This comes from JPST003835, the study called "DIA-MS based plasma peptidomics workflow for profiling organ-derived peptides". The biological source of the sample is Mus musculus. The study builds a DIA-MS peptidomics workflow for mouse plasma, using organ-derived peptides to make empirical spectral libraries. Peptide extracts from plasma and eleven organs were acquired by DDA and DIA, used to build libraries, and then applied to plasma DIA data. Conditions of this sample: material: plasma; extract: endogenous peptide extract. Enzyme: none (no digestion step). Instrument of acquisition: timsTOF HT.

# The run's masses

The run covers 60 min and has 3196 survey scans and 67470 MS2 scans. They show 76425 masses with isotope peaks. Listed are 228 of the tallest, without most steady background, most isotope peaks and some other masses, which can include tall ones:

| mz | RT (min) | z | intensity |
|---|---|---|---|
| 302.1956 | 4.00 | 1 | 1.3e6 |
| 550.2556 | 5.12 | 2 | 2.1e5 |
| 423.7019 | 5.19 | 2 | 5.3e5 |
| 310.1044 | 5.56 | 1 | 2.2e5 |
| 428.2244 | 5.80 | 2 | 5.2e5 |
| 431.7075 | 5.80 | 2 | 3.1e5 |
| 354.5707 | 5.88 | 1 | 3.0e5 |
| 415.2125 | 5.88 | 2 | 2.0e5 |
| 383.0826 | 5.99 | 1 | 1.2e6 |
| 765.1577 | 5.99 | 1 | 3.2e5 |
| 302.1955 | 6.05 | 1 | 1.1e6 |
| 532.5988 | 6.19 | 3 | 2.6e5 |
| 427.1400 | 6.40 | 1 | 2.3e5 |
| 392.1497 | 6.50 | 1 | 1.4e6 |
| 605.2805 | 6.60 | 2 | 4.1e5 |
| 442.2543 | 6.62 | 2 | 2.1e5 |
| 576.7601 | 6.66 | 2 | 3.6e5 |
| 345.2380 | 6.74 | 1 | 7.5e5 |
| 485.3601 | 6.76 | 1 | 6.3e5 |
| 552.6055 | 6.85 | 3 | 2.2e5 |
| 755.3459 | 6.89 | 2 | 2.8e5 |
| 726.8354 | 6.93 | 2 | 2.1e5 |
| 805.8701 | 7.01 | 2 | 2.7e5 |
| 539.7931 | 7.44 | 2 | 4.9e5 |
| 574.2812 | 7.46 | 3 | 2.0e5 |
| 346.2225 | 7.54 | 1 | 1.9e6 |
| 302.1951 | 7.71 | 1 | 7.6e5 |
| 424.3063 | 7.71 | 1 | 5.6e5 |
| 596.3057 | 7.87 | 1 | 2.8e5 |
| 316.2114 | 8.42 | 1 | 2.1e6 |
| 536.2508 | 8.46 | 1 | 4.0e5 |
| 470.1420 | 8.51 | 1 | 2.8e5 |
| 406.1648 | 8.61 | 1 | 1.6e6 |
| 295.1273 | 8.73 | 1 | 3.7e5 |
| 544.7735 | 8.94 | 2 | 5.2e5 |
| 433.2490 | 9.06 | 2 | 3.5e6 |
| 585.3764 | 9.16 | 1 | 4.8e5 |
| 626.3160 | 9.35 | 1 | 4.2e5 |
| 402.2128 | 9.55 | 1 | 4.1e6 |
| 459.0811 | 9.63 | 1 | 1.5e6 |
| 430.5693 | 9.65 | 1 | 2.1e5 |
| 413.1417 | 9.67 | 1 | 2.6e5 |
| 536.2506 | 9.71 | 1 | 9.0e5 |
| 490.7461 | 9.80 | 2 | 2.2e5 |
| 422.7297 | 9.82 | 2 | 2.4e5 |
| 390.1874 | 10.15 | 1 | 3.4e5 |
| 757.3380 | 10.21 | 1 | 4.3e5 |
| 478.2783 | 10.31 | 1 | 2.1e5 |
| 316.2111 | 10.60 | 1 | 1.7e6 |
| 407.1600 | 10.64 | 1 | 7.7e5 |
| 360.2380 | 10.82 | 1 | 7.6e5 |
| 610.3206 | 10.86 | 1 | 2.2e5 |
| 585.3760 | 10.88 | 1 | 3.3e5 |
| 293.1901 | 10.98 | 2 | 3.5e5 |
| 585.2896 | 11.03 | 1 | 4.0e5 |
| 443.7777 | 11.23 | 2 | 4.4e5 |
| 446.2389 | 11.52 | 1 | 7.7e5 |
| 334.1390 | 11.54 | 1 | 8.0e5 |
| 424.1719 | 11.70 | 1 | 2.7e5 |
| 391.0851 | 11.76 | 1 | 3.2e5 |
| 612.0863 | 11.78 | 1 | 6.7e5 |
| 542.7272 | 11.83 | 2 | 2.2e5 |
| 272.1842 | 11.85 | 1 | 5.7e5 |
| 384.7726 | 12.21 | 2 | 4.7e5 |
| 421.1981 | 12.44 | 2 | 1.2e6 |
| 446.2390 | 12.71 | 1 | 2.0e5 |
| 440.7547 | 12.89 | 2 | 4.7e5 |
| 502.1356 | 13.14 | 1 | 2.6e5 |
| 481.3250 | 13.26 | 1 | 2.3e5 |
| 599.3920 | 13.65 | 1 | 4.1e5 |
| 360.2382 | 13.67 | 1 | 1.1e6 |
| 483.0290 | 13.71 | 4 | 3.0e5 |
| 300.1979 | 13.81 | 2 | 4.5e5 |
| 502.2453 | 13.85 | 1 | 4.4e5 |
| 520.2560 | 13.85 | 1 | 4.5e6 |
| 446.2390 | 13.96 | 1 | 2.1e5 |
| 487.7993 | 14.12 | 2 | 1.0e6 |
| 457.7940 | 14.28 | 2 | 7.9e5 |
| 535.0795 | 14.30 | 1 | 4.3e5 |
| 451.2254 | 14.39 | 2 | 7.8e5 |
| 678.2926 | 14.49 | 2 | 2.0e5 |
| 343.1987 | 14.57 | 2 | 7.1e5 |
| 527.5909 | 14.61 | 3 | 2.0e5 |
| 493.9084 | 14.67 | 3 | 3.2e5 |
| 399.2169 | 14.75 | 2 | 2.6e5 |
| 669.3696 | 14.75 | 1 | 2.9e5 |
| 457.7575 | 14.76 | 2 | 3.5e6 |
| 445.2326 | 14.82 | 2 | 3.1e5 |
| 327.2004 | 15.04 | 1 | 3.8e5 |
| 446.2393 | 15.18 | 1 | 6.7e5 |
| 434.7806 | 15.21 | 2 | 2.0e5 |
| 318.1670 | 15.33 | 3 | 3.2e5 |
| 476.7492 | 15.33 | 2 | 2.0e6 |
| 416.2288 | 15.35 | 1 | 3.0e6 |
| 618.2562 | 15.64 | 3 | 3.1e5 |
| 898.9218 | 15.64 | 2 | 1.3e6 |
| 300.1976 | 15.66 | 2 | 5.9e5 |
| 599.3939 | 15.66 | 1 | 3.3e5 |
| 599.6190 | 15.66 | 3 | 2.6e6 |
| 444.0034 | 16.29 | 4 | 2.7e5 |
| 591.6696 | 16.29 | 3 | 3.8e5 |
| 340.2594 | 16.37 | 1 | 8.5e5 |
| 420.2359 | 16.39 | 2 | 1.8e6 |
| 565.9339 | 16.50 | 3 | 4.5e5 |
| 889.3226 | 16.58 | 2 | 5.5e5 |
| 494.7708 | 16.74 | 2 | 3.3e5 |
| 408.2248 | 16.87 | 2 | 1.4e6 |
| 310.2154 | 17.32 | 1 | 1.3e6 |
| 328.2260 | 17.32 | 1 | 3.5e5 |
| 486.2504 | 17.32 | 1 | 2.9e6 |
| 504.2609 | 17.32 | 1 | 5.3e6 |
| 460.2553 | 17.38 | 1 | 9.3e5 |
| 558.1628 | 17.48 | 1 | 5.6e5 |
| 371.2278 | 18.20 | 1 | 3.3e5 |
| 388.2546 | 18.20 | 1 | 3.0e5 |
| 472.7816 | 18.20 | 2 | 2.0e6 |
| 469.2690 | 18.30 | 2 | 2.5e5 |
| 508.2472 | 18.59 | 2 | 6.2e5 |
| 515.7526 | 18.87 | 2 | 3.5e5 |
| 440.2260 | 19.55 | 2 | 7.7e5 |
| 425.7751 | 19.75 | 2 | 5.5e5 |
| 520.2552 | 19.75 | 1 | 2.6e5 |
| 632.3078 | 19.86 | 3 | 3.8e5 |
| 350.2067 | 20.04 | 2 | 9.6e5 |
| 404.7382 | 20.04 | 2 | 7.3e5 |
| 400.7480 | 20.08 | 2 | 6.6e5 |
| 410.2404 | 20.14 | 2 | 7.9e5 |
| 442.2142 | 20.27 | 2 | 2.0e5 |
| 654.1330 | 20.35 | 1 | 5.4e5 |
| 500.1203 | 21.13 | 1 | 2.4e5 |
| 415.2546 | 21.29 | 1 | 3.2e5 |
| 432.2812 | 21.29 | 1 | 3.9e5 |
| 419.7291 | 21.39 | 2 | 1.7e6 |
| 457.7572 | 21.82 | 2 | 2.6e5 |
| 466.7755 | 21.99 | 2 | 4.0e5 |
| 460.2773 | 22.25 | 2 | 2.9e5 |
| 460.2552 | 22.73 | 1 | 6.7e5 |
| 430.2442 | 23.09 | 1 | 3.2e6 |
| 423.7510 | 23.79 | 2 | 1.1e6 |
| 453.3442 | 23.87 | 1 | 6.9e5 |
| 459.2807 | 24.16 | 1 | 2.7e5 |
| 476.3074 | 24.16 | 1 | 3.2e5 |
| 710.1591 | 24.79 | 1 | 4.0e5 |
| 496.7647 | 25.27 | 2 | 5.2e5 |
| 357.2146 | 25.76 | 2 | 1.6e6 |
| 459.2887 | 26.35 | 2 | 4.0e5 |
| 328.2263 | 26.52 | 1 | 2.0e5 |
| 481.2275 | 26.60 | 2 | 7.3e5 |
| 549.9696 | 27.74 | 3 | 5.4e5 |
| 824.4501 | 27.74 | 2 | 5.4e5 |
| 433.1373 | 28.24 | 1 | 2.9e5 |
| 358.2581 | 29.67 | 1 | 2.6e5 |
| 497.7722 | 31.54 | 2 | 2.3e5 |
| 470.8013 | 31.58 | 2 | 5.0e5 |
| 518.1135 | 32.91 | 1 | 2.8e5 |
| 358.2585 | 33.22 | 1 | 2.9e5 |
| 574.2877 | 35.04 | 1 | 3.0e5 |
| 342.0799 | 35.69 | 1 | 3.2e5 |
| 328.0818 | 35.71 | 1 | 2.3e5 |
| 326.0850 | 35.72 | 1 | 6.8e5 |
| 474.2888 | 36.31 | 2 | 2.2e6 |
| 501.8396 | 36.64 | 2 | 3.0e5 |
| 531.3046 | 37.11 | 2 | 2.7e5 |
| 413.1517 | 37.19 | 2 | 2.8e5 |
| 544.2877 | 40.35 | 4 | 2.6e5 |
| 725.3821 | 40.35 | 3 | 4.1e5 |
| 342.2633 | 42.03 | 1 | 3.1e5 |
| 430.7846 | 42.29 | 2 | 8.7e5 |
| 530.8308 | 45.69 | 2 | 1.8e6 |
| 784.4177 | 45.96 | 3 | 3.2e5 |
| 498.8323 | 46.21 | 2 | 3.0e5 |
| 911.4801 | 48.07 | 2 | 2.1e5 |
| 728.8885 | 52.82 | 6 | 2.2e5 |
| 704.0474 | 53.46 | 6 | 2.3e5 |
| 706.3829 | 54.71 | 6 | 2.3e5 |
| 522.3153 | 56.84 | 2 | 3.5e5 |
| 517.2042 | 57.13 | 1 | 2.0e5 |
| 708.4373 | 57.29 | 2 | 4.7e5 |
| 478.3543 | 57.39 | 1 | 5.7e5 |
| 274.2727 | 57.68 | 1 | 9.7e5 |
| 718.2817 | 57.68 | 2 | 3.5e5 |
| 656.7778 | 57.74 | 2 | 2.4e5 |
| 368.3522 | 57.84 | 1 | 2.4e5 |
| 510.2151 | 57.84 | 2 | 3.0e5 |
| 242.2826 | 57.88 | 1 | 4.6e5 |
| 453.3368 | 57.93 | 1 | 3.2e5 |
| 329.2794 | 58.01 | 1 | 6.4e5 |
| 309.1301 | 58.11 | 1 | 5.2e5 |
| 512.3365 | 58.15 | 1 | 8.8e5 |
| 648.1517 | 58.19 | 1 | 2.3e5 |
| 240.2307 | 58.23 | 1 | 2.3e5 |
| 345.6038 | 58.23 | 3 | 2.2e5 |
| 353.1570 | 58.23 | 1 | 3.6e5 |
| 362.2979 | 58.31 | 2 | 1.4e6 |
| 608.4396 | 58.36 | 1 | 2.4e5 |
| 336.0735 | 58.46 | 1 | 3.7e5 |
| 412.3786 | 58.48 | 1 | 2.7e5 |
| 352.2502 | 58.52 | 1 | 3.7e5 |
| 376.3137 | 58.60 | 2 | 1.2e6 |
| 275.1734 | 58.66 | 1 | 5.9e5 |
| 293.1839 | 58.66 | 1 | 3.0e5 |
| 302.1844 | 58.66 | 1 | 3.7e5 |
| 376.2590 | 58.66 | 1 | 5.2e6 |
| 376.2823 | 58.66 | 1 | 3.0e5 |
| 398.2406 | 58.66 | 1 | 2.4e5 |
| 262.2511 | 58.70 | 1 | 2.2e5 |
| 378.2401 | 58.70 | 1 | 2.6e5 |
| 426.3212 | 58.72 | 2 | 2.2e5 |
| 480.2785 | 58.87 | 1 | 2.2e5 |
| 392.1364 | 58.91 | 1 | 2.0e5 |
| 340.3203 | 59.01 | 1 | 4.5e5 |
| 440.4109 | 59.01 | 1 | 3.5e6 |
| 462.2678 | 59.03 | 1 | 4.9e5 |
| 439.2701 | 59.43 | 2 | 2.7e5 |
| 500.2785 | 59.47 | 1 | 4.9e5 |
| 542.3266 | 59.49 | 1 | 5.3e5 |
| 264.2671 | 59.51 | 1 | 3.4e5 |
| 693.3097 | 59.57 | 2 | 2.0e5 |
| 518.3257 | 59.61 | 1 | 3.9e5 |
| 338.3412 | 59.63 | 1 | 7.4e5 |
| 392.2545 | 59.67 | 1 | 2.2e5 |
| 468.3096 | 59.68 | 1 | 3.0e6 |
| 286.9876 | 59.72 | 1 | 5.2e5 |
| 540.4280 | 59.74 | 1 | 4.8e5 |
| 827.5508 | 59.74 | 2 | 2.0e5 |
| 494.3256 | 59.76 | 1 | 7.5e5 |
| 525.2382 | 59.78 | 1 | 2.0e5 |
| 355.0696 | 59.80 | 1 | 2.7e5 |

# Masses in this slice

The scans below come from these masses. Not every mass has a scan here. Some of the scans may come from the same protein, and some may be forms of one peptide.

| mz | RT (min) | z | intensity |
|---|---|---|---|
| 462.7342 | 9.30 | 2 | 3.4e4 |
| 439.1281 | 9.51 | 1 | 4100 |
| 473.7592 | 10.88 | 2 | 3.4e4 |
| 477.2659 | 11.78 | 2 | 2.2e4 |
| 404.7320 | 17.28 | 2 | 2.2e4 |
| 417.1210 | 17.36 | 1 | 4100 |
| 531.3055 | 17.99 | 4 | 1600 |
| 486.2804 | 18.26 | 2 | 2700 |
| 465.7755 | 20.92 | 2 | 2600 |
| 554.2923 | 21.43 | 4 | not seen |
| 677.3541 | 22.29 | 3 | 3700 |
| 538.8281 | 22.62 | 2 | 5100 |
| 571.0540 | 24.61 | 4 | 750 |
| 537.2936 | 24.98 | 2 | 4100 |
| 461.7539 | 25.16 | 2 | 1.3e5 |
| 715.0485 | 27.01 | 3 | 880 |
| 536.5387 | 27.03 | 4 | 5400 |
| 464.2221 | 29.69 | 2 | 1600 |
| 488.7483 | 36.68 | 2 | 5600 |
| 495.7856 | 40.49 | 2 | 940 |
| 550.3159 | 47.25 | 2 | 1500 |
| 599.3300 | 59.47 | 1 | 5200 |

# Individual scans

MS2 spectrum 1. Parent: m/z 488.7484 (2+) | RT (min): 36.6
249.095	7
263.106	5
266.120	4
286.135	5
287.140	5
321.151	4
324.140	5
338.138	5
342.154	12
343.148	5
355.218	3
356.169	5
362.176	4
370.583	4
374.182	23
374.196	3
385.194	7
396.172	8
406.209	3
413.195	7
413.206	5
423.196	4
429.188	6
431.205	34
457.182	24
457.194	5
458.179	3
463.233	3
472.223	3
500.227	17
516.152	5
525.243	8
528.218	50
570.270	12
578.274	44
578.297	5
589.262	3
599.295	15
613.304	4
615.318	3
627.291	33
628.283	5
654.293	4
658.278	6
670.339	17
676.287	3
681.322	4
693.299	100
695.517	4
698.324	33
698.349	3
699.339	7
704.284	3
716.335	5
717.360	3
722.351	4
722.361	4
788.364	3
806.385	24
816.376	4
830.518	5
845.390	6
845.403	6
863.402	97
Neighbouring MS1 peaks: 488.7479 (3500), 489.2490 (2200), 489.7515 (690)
Sequence: IGIDFGHAF
Certainty: near certain
Close rivals: none found
Fragment assignments: {"342.154": "int FGH", "356.169": "y3-H2O", "374.182": "y3", "406.209": "b8 2+", "413.195": "y4-H2O", "423.196": "y8-H2O 2+", "431.205": "y4", "457.182": "int DFGH", "578.274": "y5", "693.299": "y6", "722.361": "b7-H2O", "788.364": "y7-H2O", "806.385": "y7", "845.390": "y8-H2O", "863.402": "y8"}

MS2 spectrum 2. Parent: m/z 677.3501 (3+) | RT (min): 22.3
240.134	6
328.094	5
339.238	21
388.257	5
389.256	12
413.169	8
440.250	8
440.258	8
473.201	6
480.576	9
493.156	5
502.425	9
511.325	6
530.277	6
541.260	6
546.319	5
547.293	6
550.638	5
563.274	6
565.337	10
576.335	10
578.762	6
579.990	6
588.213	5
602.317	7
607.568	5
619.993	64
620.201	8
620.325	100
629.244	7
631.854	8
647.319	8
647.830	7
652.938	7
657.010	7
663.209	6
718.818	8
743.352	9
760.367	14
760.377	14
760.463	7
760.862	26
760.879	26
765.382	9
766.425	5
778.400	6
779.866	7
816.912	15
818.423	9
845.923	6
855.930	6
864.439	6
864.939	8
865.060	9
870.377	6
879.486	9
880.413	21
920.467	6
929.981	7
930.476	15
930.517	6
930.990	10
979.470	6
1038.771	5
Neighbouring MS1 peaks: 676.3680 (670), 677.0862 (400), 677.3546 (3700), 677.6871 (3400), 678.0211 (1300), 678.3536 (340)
Sequence: TAPKIPEGEKVDFDDIQK
Certainty: very likely
Close rivals: none found
Fragment assignments: {"388.257": "y3", "511.325": "b5", "619.993": "y16 3+", "620.325": "y16 3+ M+1", "647.319": "y11 2+", "760.367": "y13 2+", "760.862": "y13 2+ M+1", "765.382": "y6", "816.912": "y14 2+", "880.413": "y7", "920.467": "y16-H2O 2+", "979.470": "y8"}

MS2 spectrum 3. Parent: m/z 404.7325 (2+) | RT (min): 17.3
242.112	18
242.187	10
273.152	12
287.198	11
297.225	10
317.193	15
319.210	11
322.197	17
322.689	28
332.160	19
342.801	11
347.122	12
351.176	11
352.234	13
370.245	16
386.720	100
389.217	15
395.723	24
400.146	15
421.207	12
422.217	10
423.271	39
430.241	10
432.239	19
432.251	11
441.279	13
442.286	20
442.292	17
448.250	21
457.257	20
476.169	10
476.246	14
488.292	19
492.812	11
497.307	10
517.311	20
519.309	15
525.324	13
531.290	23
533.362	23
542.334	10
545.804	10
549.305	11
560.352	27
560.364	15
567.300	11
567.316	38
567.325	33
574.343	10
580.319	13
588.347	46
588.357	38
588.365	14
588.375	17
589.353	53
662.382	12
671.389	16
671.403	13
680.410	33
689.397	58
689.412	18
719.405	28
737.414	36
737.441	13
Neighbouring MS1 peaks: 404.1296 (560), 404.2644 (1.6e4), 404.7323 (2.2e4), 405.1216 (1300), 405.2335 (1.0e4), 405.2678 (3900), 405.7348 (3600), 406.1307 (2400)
Sequence: AGLKAFTT
Certainty: near certain
Close rivals: none found
Fragment assignments: {"352.234": "b4-H2O", "370.245": "b4", "395.723": "precursor-H2O 2+", "421.207": "y4-H2O", "423.271": "b5-H2O", "441.279": "b5", "549.305": "y5-H2O", "560.352": "a6", "567.316": "y5", "588.347": "b6", "662.382": "y6-H2O", "671.389": "b7-H2O", "680.410": "y6", "689.397": "b7", "719.405": "y7-H2O", "737.414": "y7"}

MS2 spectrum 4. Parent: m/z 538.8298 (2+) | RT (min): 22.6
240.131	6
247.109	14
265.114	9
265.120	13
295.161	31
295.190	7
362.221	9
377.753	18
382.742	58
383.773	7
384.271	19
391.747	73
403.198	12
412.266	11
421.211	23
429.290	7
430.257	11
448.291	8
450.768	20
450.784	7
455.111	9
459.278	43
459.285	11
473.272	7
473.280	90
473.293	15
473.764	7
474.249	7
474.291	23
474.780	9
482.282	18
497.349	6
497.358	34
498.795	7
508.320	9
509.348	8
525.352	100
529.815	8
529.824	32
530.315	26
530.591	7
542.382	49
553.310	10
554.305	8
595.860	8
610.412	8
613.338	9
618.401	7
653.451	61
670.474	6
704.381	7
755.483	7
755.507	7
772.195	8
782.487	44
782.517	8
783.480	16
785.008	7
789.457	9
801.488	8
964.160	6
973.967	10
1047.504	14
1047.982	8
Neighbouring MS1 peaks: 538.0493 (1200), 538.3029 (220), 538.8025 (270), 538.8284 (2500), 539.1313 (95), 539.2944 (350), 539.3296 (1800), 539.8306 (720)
Sequence: RGVVLKEYL
Certainty: very likely
Close rivals: none found
Fragment assignments: {"295.161": "y2", "295.190": "b3-H2O", "382.742": "b7-H2O 2+", "384.271": "a4", "391.747": "b7 2+", "403.198": "int KEY-H2O", "412.266": "b4", "421.211": "int KEY", "473.280": "b8 2+", "497.358": "a5", "508.320": "b5-NH3", "525.352": "b5", "529.824": "precursor-H2O 2+", "530.315": "precursor-NH3 2+", "653.451": "b6", "782.487": "b7"}

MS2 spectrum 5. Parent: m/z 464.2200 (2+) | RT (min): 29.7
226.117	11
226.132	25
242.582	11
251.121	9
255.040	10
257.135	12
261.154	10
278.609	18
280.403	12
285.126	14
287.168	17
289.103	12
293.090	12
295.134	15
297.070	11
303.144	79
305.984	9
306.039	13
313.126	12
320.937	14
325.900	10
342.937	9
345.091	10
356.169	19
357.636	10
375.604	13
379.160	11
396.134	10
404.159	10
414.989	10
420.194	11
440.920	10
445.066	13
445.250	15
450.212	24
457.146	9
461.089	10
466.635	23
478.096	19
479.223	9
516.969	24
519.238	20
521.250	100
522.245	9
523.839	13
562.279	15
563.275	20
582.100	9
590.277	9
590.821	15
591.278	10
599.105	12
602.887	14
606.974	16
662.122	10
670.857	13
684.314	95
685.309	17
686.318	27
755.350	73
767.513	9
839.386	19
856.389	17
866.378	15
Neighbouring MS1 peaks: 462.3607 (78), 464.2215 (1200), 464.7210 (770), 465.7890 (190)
Sequence: ATAYAFHF
Certainty: near certain
Close rivals: none found
Fragment assignments: {"226.117": "b3-H2O", "303.144": "y2", "356.169": "int AFH", "450.212": "y3", "521.250": "y4", "684.314": "y5", "755.350": "y6", "856.389": "y7"}

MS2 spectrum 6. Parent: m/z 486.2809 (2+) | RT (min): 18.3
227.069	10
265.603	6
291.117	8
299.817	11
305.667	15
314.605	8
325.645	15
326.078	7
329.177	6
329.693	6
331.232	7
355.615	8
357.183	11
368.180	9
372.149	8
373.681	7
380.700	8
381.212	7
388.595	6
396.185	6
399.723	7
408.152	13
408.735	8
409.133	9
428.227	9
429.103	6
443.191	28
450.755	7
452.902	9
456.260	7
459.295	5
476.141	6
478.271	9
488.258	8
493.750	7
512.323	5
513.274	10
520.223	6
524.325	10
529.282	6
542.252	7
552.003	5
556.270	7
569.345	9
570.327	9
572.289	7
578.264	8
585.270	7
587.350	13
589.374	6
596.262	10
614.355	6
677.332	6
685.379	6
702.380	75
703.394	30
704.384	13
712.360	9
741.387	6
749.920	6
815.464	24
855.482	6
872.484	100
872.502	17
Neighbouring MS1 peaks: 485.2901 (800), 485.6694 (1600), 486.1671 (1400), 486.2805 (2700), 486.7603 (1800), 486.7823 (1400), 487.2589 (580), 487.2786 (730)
Sequence: VGLDQQAKL
Certainty: near certain
Close rivals: none found
Fragment assignments: {"331.232": "y3", "399.723": "y7-NH3 2+", "428.227": "y8-NH3 2+", "443.191": "int DQQA", "456.260": "int QQAK", "459.295": "y4", "513.274": "b5", "570.327": "y5-NH3", "587.350": "y5", "702.380": "y6", "712.360": "b7", "815.464": "y7", "872.484": "y8"}

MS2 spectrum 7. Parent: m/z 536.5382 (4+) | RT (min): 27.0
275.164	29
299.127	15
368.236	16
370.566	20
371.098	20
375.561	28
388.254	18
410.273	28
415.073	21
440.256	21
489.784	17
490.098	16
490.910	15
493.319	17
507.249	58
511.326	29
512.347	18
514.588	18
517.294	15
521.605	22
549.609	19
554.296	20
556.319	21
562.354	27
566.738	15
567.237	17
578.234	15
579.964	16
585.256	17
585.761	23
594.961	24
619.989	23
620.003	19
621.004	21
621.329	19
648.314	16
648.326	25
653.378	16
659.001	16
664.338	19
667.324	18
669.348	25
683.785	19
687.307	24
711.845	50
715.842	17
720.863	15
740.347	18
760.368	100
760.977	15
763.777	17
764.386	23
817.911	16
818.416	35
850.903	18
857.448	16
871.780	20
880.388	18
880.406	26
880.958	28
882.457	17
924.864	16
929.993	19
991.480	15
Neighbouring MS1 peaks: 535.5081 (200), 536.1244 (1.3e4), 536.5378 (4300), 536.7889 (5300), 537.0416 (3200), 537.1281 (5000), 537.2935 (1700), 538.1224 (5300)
Against scan 2, this peptide measures about 113.10 Da heavier. Recurring here: that scan's y3, y7, y13 2+ and y16 3+.
Sequence: LTAPKIPEGEKVDFDDIQK
Certainty: very likely
Close rivals: none found
Fragment assignments: {"388.254": "y3", "493.319": "b5-H2O", "507.249": "y13 3+", "511.326": "b5", "554.296": "y9 2+", "619.989": "y16 3+", "711.845": "y12 2+", "760.368": "y13 2+", "880.406": "y7", "880.958": "y15 2+"}

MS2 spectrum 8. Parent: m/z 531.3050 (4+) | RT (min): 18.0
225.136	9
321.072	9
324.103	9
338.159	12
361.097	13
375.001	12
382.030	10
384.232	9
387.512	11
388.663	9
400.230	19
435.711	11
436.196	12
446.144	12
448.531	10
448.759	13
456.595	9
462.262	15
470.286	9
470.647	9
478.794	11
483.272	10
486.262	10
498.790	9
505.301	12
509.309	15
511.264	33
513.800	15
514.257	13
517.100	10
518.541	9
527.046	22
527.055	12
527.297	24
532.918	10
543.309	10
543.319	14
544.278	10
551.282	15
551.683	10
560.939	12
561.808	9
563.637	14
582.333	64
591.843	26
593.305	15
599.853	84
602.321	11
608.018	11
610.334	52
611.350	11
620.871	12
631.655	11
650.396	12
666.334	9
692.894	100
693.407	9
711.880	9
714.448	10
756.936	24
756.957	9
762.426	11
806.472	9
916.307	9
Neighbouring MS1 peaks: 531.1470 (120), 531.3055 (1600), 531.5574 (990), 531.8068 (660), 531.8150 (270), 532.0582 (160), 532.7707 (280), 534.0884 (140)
Sequence: REPQVKWLEQQVAKRRA
Certainty: very likely
Close rivals: none found
Fragment assignments: {"462.262": "y11 3+", "470.286": "y8-NH3 2+", "478.794": "y8 2+", "511.264": "b4", "527.046": "precursor-NH3 4+", "527.297": "precursor-NH3 4+ M+1", "543.309": "y9 2+", "582.333": "a5", "593.305": "b5-NH3", "599.853": "y10 2+", "610.334": "b5", "692.894": "y11 2+", "711.880": "b11 2+", "756.936": "y12 2+", "806.472": "y13 2+"}

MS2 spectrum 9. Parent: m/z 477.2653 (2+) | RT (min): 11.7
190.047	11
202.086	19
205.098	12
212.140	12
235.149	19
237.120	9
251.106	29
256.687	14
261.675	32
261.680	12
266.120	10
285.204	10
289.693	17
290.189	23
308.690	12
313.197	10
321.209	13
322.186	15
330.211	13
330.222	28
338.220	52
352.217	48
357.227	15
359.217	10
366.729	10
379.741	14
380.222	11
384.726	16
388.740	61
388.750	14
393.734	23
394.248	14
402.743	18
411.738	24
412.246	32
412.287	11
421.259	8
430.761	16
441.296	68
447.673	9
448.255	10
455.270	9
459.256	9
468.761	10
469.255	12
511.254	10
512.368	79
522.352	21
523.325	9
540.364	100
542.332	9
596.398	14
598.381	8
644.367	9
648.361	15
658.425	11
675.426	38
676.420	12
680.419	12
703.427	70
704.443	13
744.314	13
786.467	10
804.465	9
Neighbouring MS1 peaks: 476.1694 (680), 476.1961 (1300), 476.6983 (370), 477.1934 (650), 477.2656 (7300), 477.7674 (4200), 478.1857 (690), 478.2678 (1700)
Sequence: RGVKVYTM
Certainty: very likely
Close rivals: none found
Fragment assignments: {"251.106": "y2", "261.680": "b5-H2O 2+", "285.204": "a3", "313.197": "b3", "352.217": "b6 2+", "393.734": "b7-H2O 2+", "402.743": "b7 2+", "441.296": "b4", "468.761": "precursor-NH3 2+", "512.368": "a5", "522.352": "b5-H2O", "523.325": "b5-NH3", "540.364": "b5", "703.427": "b6", "786.467": "b7-H2O", "804.465": "b7"}

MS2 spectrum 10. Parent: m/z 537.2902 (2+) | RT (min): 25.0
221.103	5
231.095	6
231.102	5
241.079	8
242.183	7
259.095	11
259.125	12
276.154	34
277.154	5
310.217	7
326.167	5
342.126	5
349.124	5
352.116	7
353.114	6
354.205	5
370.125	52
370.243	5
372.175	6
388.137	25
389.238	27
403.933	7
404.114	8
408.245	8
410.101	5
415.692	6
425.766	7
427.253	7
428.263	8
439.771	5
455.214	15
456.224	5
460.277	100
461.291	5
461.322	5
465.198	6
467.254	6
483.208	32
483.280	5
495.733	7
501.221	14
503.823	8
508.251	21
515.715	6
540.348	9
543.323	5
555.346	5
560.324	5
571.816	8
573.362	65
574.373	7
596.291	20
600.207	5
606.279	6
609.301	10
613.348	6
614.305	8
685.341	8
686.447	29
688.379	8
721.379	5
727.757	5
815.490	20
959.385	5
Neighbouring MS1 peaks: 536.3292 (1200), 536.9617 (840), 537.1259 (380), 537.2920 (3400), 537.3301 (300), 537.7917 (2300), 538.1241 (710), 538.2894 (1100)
Sequence: EEELIALKE
Certainty: near certain
Close rivals: none found
Fragment assignments: {"231.095": "a2", "259.095": "b2", "276.154": "y2", "370.125": "b3-H2O", "372.175": "int EEL", "388.137": "b3", "389.238": "y3", "408.245": "y7 2+", "427.253": "int ELIA", "460.277": "y4", "483.208": "b4-H2O", "501.221": "b4", "555.346": "y5-H2O", "573.362": "y5", "596.291": "b5-H2O", "614.305": "b5", "685.341": "b6", "686.447": "y6", "815.490": "y7"}

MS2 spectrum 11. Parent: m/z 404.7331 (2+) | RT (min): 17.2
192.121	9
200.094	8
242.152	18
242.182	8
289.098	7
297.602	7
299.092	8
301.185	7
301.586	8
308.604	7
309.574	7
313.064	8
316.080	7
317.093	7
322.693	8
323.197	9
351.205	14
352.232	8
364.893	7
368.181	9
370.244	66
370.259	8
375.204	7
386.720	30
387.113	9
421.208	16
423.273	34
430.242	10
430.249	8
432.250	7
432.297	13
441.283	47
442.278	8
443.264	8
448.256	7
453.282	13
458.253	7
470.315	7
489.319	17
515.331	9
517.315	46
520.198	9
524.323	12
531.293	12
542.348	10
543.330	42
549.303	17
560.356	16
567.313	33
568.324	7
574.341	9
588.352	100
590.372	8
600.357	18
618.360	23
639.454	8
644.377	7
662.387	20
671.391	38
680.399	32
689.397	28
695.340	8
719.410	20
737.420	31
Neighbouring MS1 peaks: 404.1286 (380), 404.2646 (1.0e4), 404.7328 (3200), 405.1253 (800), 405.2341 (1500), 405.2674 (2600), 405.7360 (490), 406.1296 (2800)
Same precursor as scan 3 and at about the same time. The peaks in common include that scan's b4, b5, b6, b7, y5, y6 and y7.
Sequence: AGLKAFTT
Certainty: near certain
Close rivals: none found
Fragment assignments: {"242.152": "b3", "352.232": "b4-H2O", "368.181": "y3", "370.244": "b4", "421.208": "y4-H2O", "423.273": "b5-H2O", "441.283": "b5", "448.256": "int KAFT", "549.303": "y5-H2O", "560.356": "a6", "567.313": "y5", "588.352": "b6", "662.387": "y6-H2O", "671.391": "b7-H2O", "680.399": "y6", "689.397": "b7", "719.410": "y7-H2O", "737.420": "y7"}

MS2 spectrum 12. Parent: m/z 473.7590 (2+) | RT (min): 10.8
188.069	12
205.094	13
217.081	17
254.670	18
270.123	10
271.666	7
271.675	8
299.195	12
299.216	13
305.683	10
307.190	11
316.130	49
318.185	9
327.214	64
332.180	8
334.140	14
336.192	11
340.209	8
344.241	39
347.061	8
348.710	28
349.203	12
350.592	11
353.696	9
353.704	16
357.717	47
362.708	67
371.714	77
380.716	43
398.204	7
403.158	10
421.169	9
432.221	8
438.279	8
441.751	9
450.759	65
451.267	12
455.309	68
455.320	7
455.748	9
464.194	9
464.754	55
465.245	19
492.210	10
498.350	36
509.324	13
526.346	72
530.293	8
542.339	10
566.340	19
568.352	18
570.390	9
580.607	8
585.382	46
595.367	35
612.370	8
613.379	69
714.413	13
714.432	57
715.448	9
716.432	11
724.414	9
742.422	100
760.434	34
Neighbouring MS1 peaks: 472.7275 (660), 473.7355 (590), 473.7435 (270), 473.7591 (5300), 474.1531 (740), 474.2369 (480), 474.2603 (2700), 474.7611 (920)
Sequence: RGLKASEW
Certainty: near certain
Close rivals: none found
Fragment assignments: {"205.094": "y1", "217.081": "int SE", "254.670": "b5-H2O 2+", "299.216": "a3", "307.190": "b6 2+", "316.130": "y2-H2O", "327.214": "b3", "334.140": "y2", "362.708": "b7-H2O 2+", "371.714": "b7 2+", "403.158": "y3-H2O", "421.169": "y3", "438.279": "b4-NH3", "455.309": "b4", "464.754": "precursor-H2O 2+", "465.245": "precursor-NH3 2+", "492.210": "y4", "498.350": "a5", "509.324": "b5-NH3", "526.346": "b5", "585.382": "a6", "595.367": "b6-H2O", "613.379": "b6", "724.414": "b7-H2O", "742.422": "b7"}

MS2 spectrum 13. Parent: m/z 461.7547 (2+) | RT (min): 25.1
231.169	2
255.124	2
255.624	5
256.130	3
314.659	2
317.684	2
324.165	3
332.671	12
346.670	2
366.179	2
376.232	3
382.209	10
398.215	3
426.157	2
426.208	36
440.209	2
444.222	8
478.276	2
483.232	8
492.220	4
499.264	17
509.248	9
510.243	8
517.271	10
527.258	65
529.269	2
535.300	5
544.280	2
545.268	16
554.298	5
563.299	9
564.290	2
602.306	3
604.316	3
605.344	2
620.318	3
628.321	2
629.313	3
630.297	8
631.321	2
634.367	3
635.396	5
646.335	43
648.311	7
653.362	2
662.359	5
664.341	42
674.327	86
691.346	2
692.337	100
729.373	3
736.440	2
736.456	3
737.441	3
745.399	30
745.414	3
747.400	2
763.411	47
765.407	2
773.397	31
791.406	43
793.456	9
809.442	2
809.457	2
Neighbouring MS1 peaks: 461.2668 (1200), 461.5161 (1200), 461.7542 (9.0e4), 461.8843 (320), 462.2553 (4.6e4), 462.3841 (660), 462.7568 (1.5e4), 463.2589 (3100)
Sequence: EGTRTFVL
Certainty: near certain
Close rivals: none found
Fragment assignments: {"231.169": "y2", "346.670": "b6 2+", "426.208": "b4-H2O", "444.222": "b4", "517.271": "a5", "527.258": "b5-H2O", "545.268": "b5", "635.396": "y5", "664.341": "a6", "674.327": "b6-H2O", "692.337": "b6", "736.440": "y6", "763.411": "a7", "773.397": "b7-H2O", "791.406": "b7", "793.456": "y7"}

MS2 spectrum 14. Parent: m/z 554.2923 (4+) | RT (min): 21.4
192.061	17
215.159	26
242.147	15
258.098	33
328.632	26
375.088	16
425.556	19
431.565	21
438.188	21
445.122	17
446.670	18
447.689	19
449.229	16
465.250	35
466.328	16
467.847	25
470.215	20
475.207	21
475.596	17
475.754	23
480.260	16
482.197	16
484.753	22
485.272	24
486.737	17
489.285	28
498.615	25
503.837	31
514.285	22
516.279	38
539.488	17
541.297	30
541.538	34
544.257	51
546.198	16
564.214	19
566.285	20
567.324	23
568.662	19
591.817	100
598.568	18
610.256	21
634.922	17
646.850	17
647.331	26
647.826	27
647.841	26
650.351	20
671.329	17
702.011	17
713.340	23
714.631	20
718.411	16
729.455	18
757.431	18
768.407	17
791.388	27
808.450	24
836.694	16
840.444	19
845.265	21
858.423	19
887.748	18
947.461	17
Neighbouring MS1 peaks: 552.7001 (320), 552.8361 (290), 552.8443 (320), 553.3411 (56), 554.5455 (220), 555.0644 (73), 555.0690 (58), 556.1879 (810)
Sequence: QIKYEELQTLAGKHGDDLR
Certainty: very likely
Close rivals: none found
Fragment assignments: {"242.147": "b2", "449.229": "y8 2+", "484.753": "y9 2+", "516.279": "b4-NH3", "541.297": "y10 2+", "591.817": "y11 2+", "646.850": "y12-H2O 2+", "647.331": "y12-NH3 2+", "650.351": "b11-H2O 2+", "768.407": "y14-NH3 2+", "791.388": "b6", "840.444": "y7"}

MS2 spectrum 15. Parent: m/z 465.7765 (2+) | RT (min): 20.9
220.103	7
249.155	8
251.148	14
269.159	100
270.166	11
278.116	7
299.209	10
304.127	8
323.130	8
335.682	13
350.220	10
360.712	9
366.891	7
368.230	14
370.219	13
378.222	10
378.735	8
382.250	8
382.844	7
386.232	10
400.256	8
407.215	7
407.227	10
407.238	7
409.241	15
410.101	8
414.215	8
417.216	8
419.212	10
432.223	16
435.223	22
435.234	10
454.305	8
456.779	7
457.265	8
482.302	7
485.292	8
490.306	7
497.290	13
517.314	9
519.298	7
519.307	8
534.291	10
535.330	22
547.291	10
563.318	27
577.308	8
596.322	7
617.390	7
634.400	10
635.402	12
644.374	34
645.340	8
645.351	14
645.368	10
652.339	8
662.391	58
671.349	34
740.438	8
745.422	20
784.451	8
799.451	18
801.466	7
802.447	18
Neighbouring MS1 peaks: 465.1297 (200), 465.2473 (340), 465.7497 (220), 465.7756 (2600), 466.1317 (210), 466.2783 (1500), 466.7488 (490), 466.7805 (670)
Sequence: KGTYLVHL
Certainty: near certain
Close rivals: none found
Fragment assignments: {"269.159": "y2", "350.220": "y3-H2O", "368.230": "y3", "432.223": "b4-H2O", "435.223": "int GTYL", "457.265": "precursor-NH3 2+", "563.318": "b5", "644.374": "y5", "645.368": "b6-NH3", "662.391": "b6", "745.422": "y6", "799.451": "b7", "802.447": "y7"}

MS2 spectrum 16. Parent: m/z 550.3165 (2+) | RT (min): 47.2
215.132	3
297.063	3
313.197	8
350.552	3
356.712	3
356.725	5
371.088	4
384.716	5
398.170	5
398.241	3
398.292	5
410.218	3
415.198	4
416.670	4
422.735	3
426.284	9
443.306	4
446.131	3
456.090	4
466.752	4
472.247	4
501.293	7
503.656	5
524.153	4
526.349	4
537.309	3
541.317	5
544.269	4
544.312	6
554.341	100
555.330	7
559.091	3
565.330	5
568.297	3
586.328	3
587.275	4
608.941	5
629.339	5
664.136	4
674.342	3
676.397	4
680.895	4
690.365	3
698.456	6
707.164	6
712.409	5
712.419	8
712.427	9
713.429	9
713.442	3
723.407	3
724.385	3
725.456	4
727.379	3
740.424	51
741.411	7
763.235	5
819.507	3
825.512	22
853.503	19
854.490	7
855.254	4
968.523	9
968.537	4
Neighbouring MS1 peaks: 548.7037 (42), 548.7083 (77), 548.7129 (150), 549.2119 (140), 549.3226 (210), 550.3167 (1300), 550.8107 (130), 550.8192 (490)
Sequence: RGVLQWLDL
Certainty: very likely
Close rivals: none found
Fragment assignments: {"313.197": "b3", "398.241": "int GVLQ", "415.198": "int WLD", "426.284": "b4", "526.349": "a5", "537.309": "b5-NH3", "541.317": "precursor-H2O 2+", "554.341": "b5", "674.342": "y5", "712.427": "a6", "723.407": "b6-NH3", "740.424": "b6", "825.512": "a7", "853.503": "b7", "968.537": "b8"}

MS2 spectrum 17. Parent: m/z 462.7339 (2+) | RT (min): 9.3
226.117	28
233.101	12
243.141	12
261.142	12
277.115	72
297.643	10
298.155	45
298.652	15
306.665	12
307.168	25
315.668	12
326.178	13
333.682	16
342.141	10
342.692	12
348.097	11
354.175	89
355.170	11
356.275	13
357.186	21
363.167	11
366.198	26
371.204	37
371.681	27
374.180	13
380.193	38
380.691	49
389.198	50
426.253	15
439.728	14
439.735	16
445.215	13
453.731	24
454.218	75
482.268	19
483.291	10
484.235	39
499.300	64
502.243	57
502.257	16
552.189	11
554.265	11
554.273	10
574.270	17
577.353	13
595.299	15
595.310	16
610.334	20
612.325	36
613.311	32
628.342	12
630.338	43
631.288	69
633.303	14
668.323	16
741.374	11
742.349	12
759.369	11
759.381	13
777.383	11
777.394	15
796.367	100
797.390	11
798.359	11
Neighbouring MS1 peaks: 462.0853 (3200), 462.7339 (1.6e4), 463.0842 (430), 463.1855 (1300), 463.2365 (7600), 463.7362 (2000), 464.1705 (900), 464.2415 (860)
Sequence: KGANKMEF
Certainty: near certain
Close rivals: none found
Fragment assignments: {"277.115": "y2-H2O", "306.665": "b6-H2O 2+", "354.175": "b4-NH3", "371.204": "b4", "371.681": "b7-NH3 2+", "380.193": "b7 2+", "453.731": "precursor-H2O 2+", "454.218": "precursor-NH3 2+", "482.268": "b5-NH3", "499.300": "b5", "554.265": "y4", "612.325": "b6-H2O", "613.311": "b6-NH3", "630.338": "b6", "741.374": "b7-H2O", "742.349": "b7-NH3", "759.381": "b7", "796.367": "y7"}

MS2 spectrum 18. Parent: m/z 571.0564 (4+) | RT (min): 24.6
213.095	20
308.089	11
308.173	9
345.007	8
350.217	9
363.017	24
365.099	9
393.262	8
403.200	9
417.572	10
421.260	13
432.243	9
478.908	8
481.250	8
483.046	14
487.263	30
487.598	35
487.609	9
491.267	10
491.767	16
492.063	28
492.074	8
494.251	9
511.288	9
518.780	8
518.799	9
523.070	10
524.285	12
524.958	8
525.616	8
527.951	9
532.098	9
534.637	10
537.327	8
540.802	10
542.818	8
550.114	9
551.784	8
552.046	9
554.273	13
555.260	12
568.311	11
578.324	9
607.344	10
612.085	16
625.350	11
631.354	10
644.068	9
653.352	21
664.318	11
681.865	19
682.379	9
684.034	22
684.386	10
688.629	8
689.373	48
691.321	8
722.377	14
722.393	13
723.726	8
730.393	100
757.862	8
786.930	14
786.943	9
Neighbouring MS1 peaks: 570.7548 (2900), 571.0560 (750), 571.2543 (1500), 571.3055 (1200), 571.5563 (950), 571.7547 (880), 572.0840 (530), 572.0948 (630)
Sequence: NTWAVHIPGGPAVADRVAQKHG
Certainty: very likely
Close rivals: none found
Fragment assignments: {"213.095": "y2", "308.173": "int AVH", "350.217": "int VHI", "403.200": "b7-NH3 2+", "487.263": "y15 3+", "487.598": "y15 3+ M+1", "491.267": "y9 2+", "494.251": "int WAVH", "524.958": "y16 3+", "540.802": "y10 2+", "554.273": "b5-H2O", "555.260": "b5-NH3", "653.352": "y13 2+", "681.865": "y14 2+", "689.373": "y20 3+", "691.321": "b6-H2O", "730.393": "y15 2+", "786.930": "y16 2+"}

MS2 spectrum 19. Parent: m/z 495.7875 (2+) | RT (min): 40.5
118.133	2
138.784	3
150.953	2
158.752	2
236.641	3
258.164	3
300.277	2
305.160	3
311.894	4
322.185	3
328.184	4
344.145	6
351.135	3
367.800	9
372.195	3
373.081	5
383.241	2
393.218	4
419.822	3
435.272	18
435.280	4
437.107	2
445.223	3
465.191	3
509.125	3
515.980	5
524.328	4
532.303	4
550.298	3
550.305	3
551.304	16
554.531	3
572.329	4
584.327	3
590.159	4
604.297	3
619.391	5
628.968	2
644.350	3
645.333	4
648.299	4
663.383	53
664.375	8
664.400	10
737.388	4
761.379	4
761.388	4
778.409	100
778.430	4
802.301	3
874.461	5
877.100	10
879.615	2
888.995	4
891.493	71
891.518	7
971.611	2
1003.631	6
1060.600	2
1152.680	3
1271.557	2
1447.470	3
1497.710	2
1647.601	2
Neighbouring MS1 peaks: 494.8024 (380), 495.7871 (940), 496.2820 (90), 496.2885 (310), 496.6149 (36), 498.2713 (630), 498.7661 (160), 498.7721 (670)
Sequence: VLDLDLFR
Certainty: near certain
Close rivals: none found
Fragment assignments: {"305.160": "y2-NH3", "322.185": "y2", "328.184": "b3", "344.145": "int DLD", "435.272": "y3", "550.298": "y4", "663.383": "y5", "761.379": "y6-NH3", "778.409": "y6", "874.461": "y7-NH3", "891.493": "y7"}

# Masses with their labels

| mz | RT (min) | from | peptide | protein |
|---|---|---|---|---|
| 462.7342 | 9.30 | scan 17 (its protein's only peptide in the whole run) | KGANKMEF | Uroc1 (rests on one peptide) |
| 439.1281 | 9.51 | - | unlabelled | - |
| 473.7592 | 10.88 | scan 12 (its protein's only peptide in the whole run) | RGLKASEW | Aars1 (rests on one peptide) |
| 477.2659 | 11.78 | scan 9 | RGVKVYTM | Furin |
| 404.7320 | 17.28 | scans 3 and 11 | AGLKAFTT | Acox1 |
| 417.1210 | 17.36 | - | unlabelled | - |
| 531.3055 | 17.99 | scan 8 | REPQVKWLEQQVAKRRA | Furin |
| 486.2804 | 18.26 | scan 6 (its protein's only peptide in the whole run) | VGLDQQAKL | Slc25a15 (rests on one peptide) |
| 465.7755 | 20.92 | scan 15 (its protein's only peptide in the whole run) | KGTYLVHL | Chm (rests on one peptide) |
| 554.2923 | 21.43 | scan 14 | QIKYEELQTLAGKHGDDLR | Krt8 (or a close relative) |
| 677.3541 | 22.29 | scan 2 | TAPKIPEGEKVDFDDIQK | Tnnt3 |
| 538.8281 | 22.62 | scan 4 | RGVVLKEYL | Clcn2 (or a close relative) |
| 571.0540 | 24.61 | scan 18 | NTWAVHIPGGPAVADRVAQKHG | Furin |
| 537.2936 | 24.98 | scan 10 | EEELIALKE | Tnnt3 |
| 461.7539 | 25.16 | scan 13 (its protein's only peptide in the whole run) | EGTRTFVL | Xiap (rests on one peptide) |
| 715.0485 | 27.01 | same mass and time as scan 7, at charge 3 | LTAPKIPEGEKVDFDDIQK | Tnnt3 |
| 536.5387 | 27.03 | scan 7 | LTAPKIPEGEKVDFDDIQK | Tnnt3 |
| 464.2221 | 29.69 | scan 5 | ATAYAFHF | Acox1 |
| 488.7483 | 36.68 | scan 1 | IGIDFGHAF | Prkdc |
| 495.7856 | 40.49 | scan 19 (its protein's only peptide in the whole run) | VLDLDLFR | Sars1 (rests on one peptide) |
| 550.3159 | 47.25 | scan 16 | RGVLQWLDL | Prkdc |
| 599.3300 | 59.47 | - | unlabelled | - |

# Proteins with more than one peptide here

- Scans 1 and 16: 2 peptides of DNA-dependent protein kinase catalytic subunit (Prkdc, P97313). These scans cover residues 1250-1258 and 3938-3946 of its 4128 residues.
- Scans 2, 7 and 10: 3 peptides of Troponin T, fast skeletal muscle (Tnnt3, Q9QZ47). These scans cover residues 57-75 and 100-108 of its 272 residues.
- Scans 3, 5 and 11: 2 peptides of Peroxisomal acyl-coenzyme A oxidase 1 (Acox1, Q9R0H0). These scans cover residues 336-343 and 375-382 of its 661 residues.
- Scans 8, 9 and 18: 3 peptides of Furin (Furin, P23188). These scans cover residues 32-53, 89-105 and 744-751 of its 793 residues.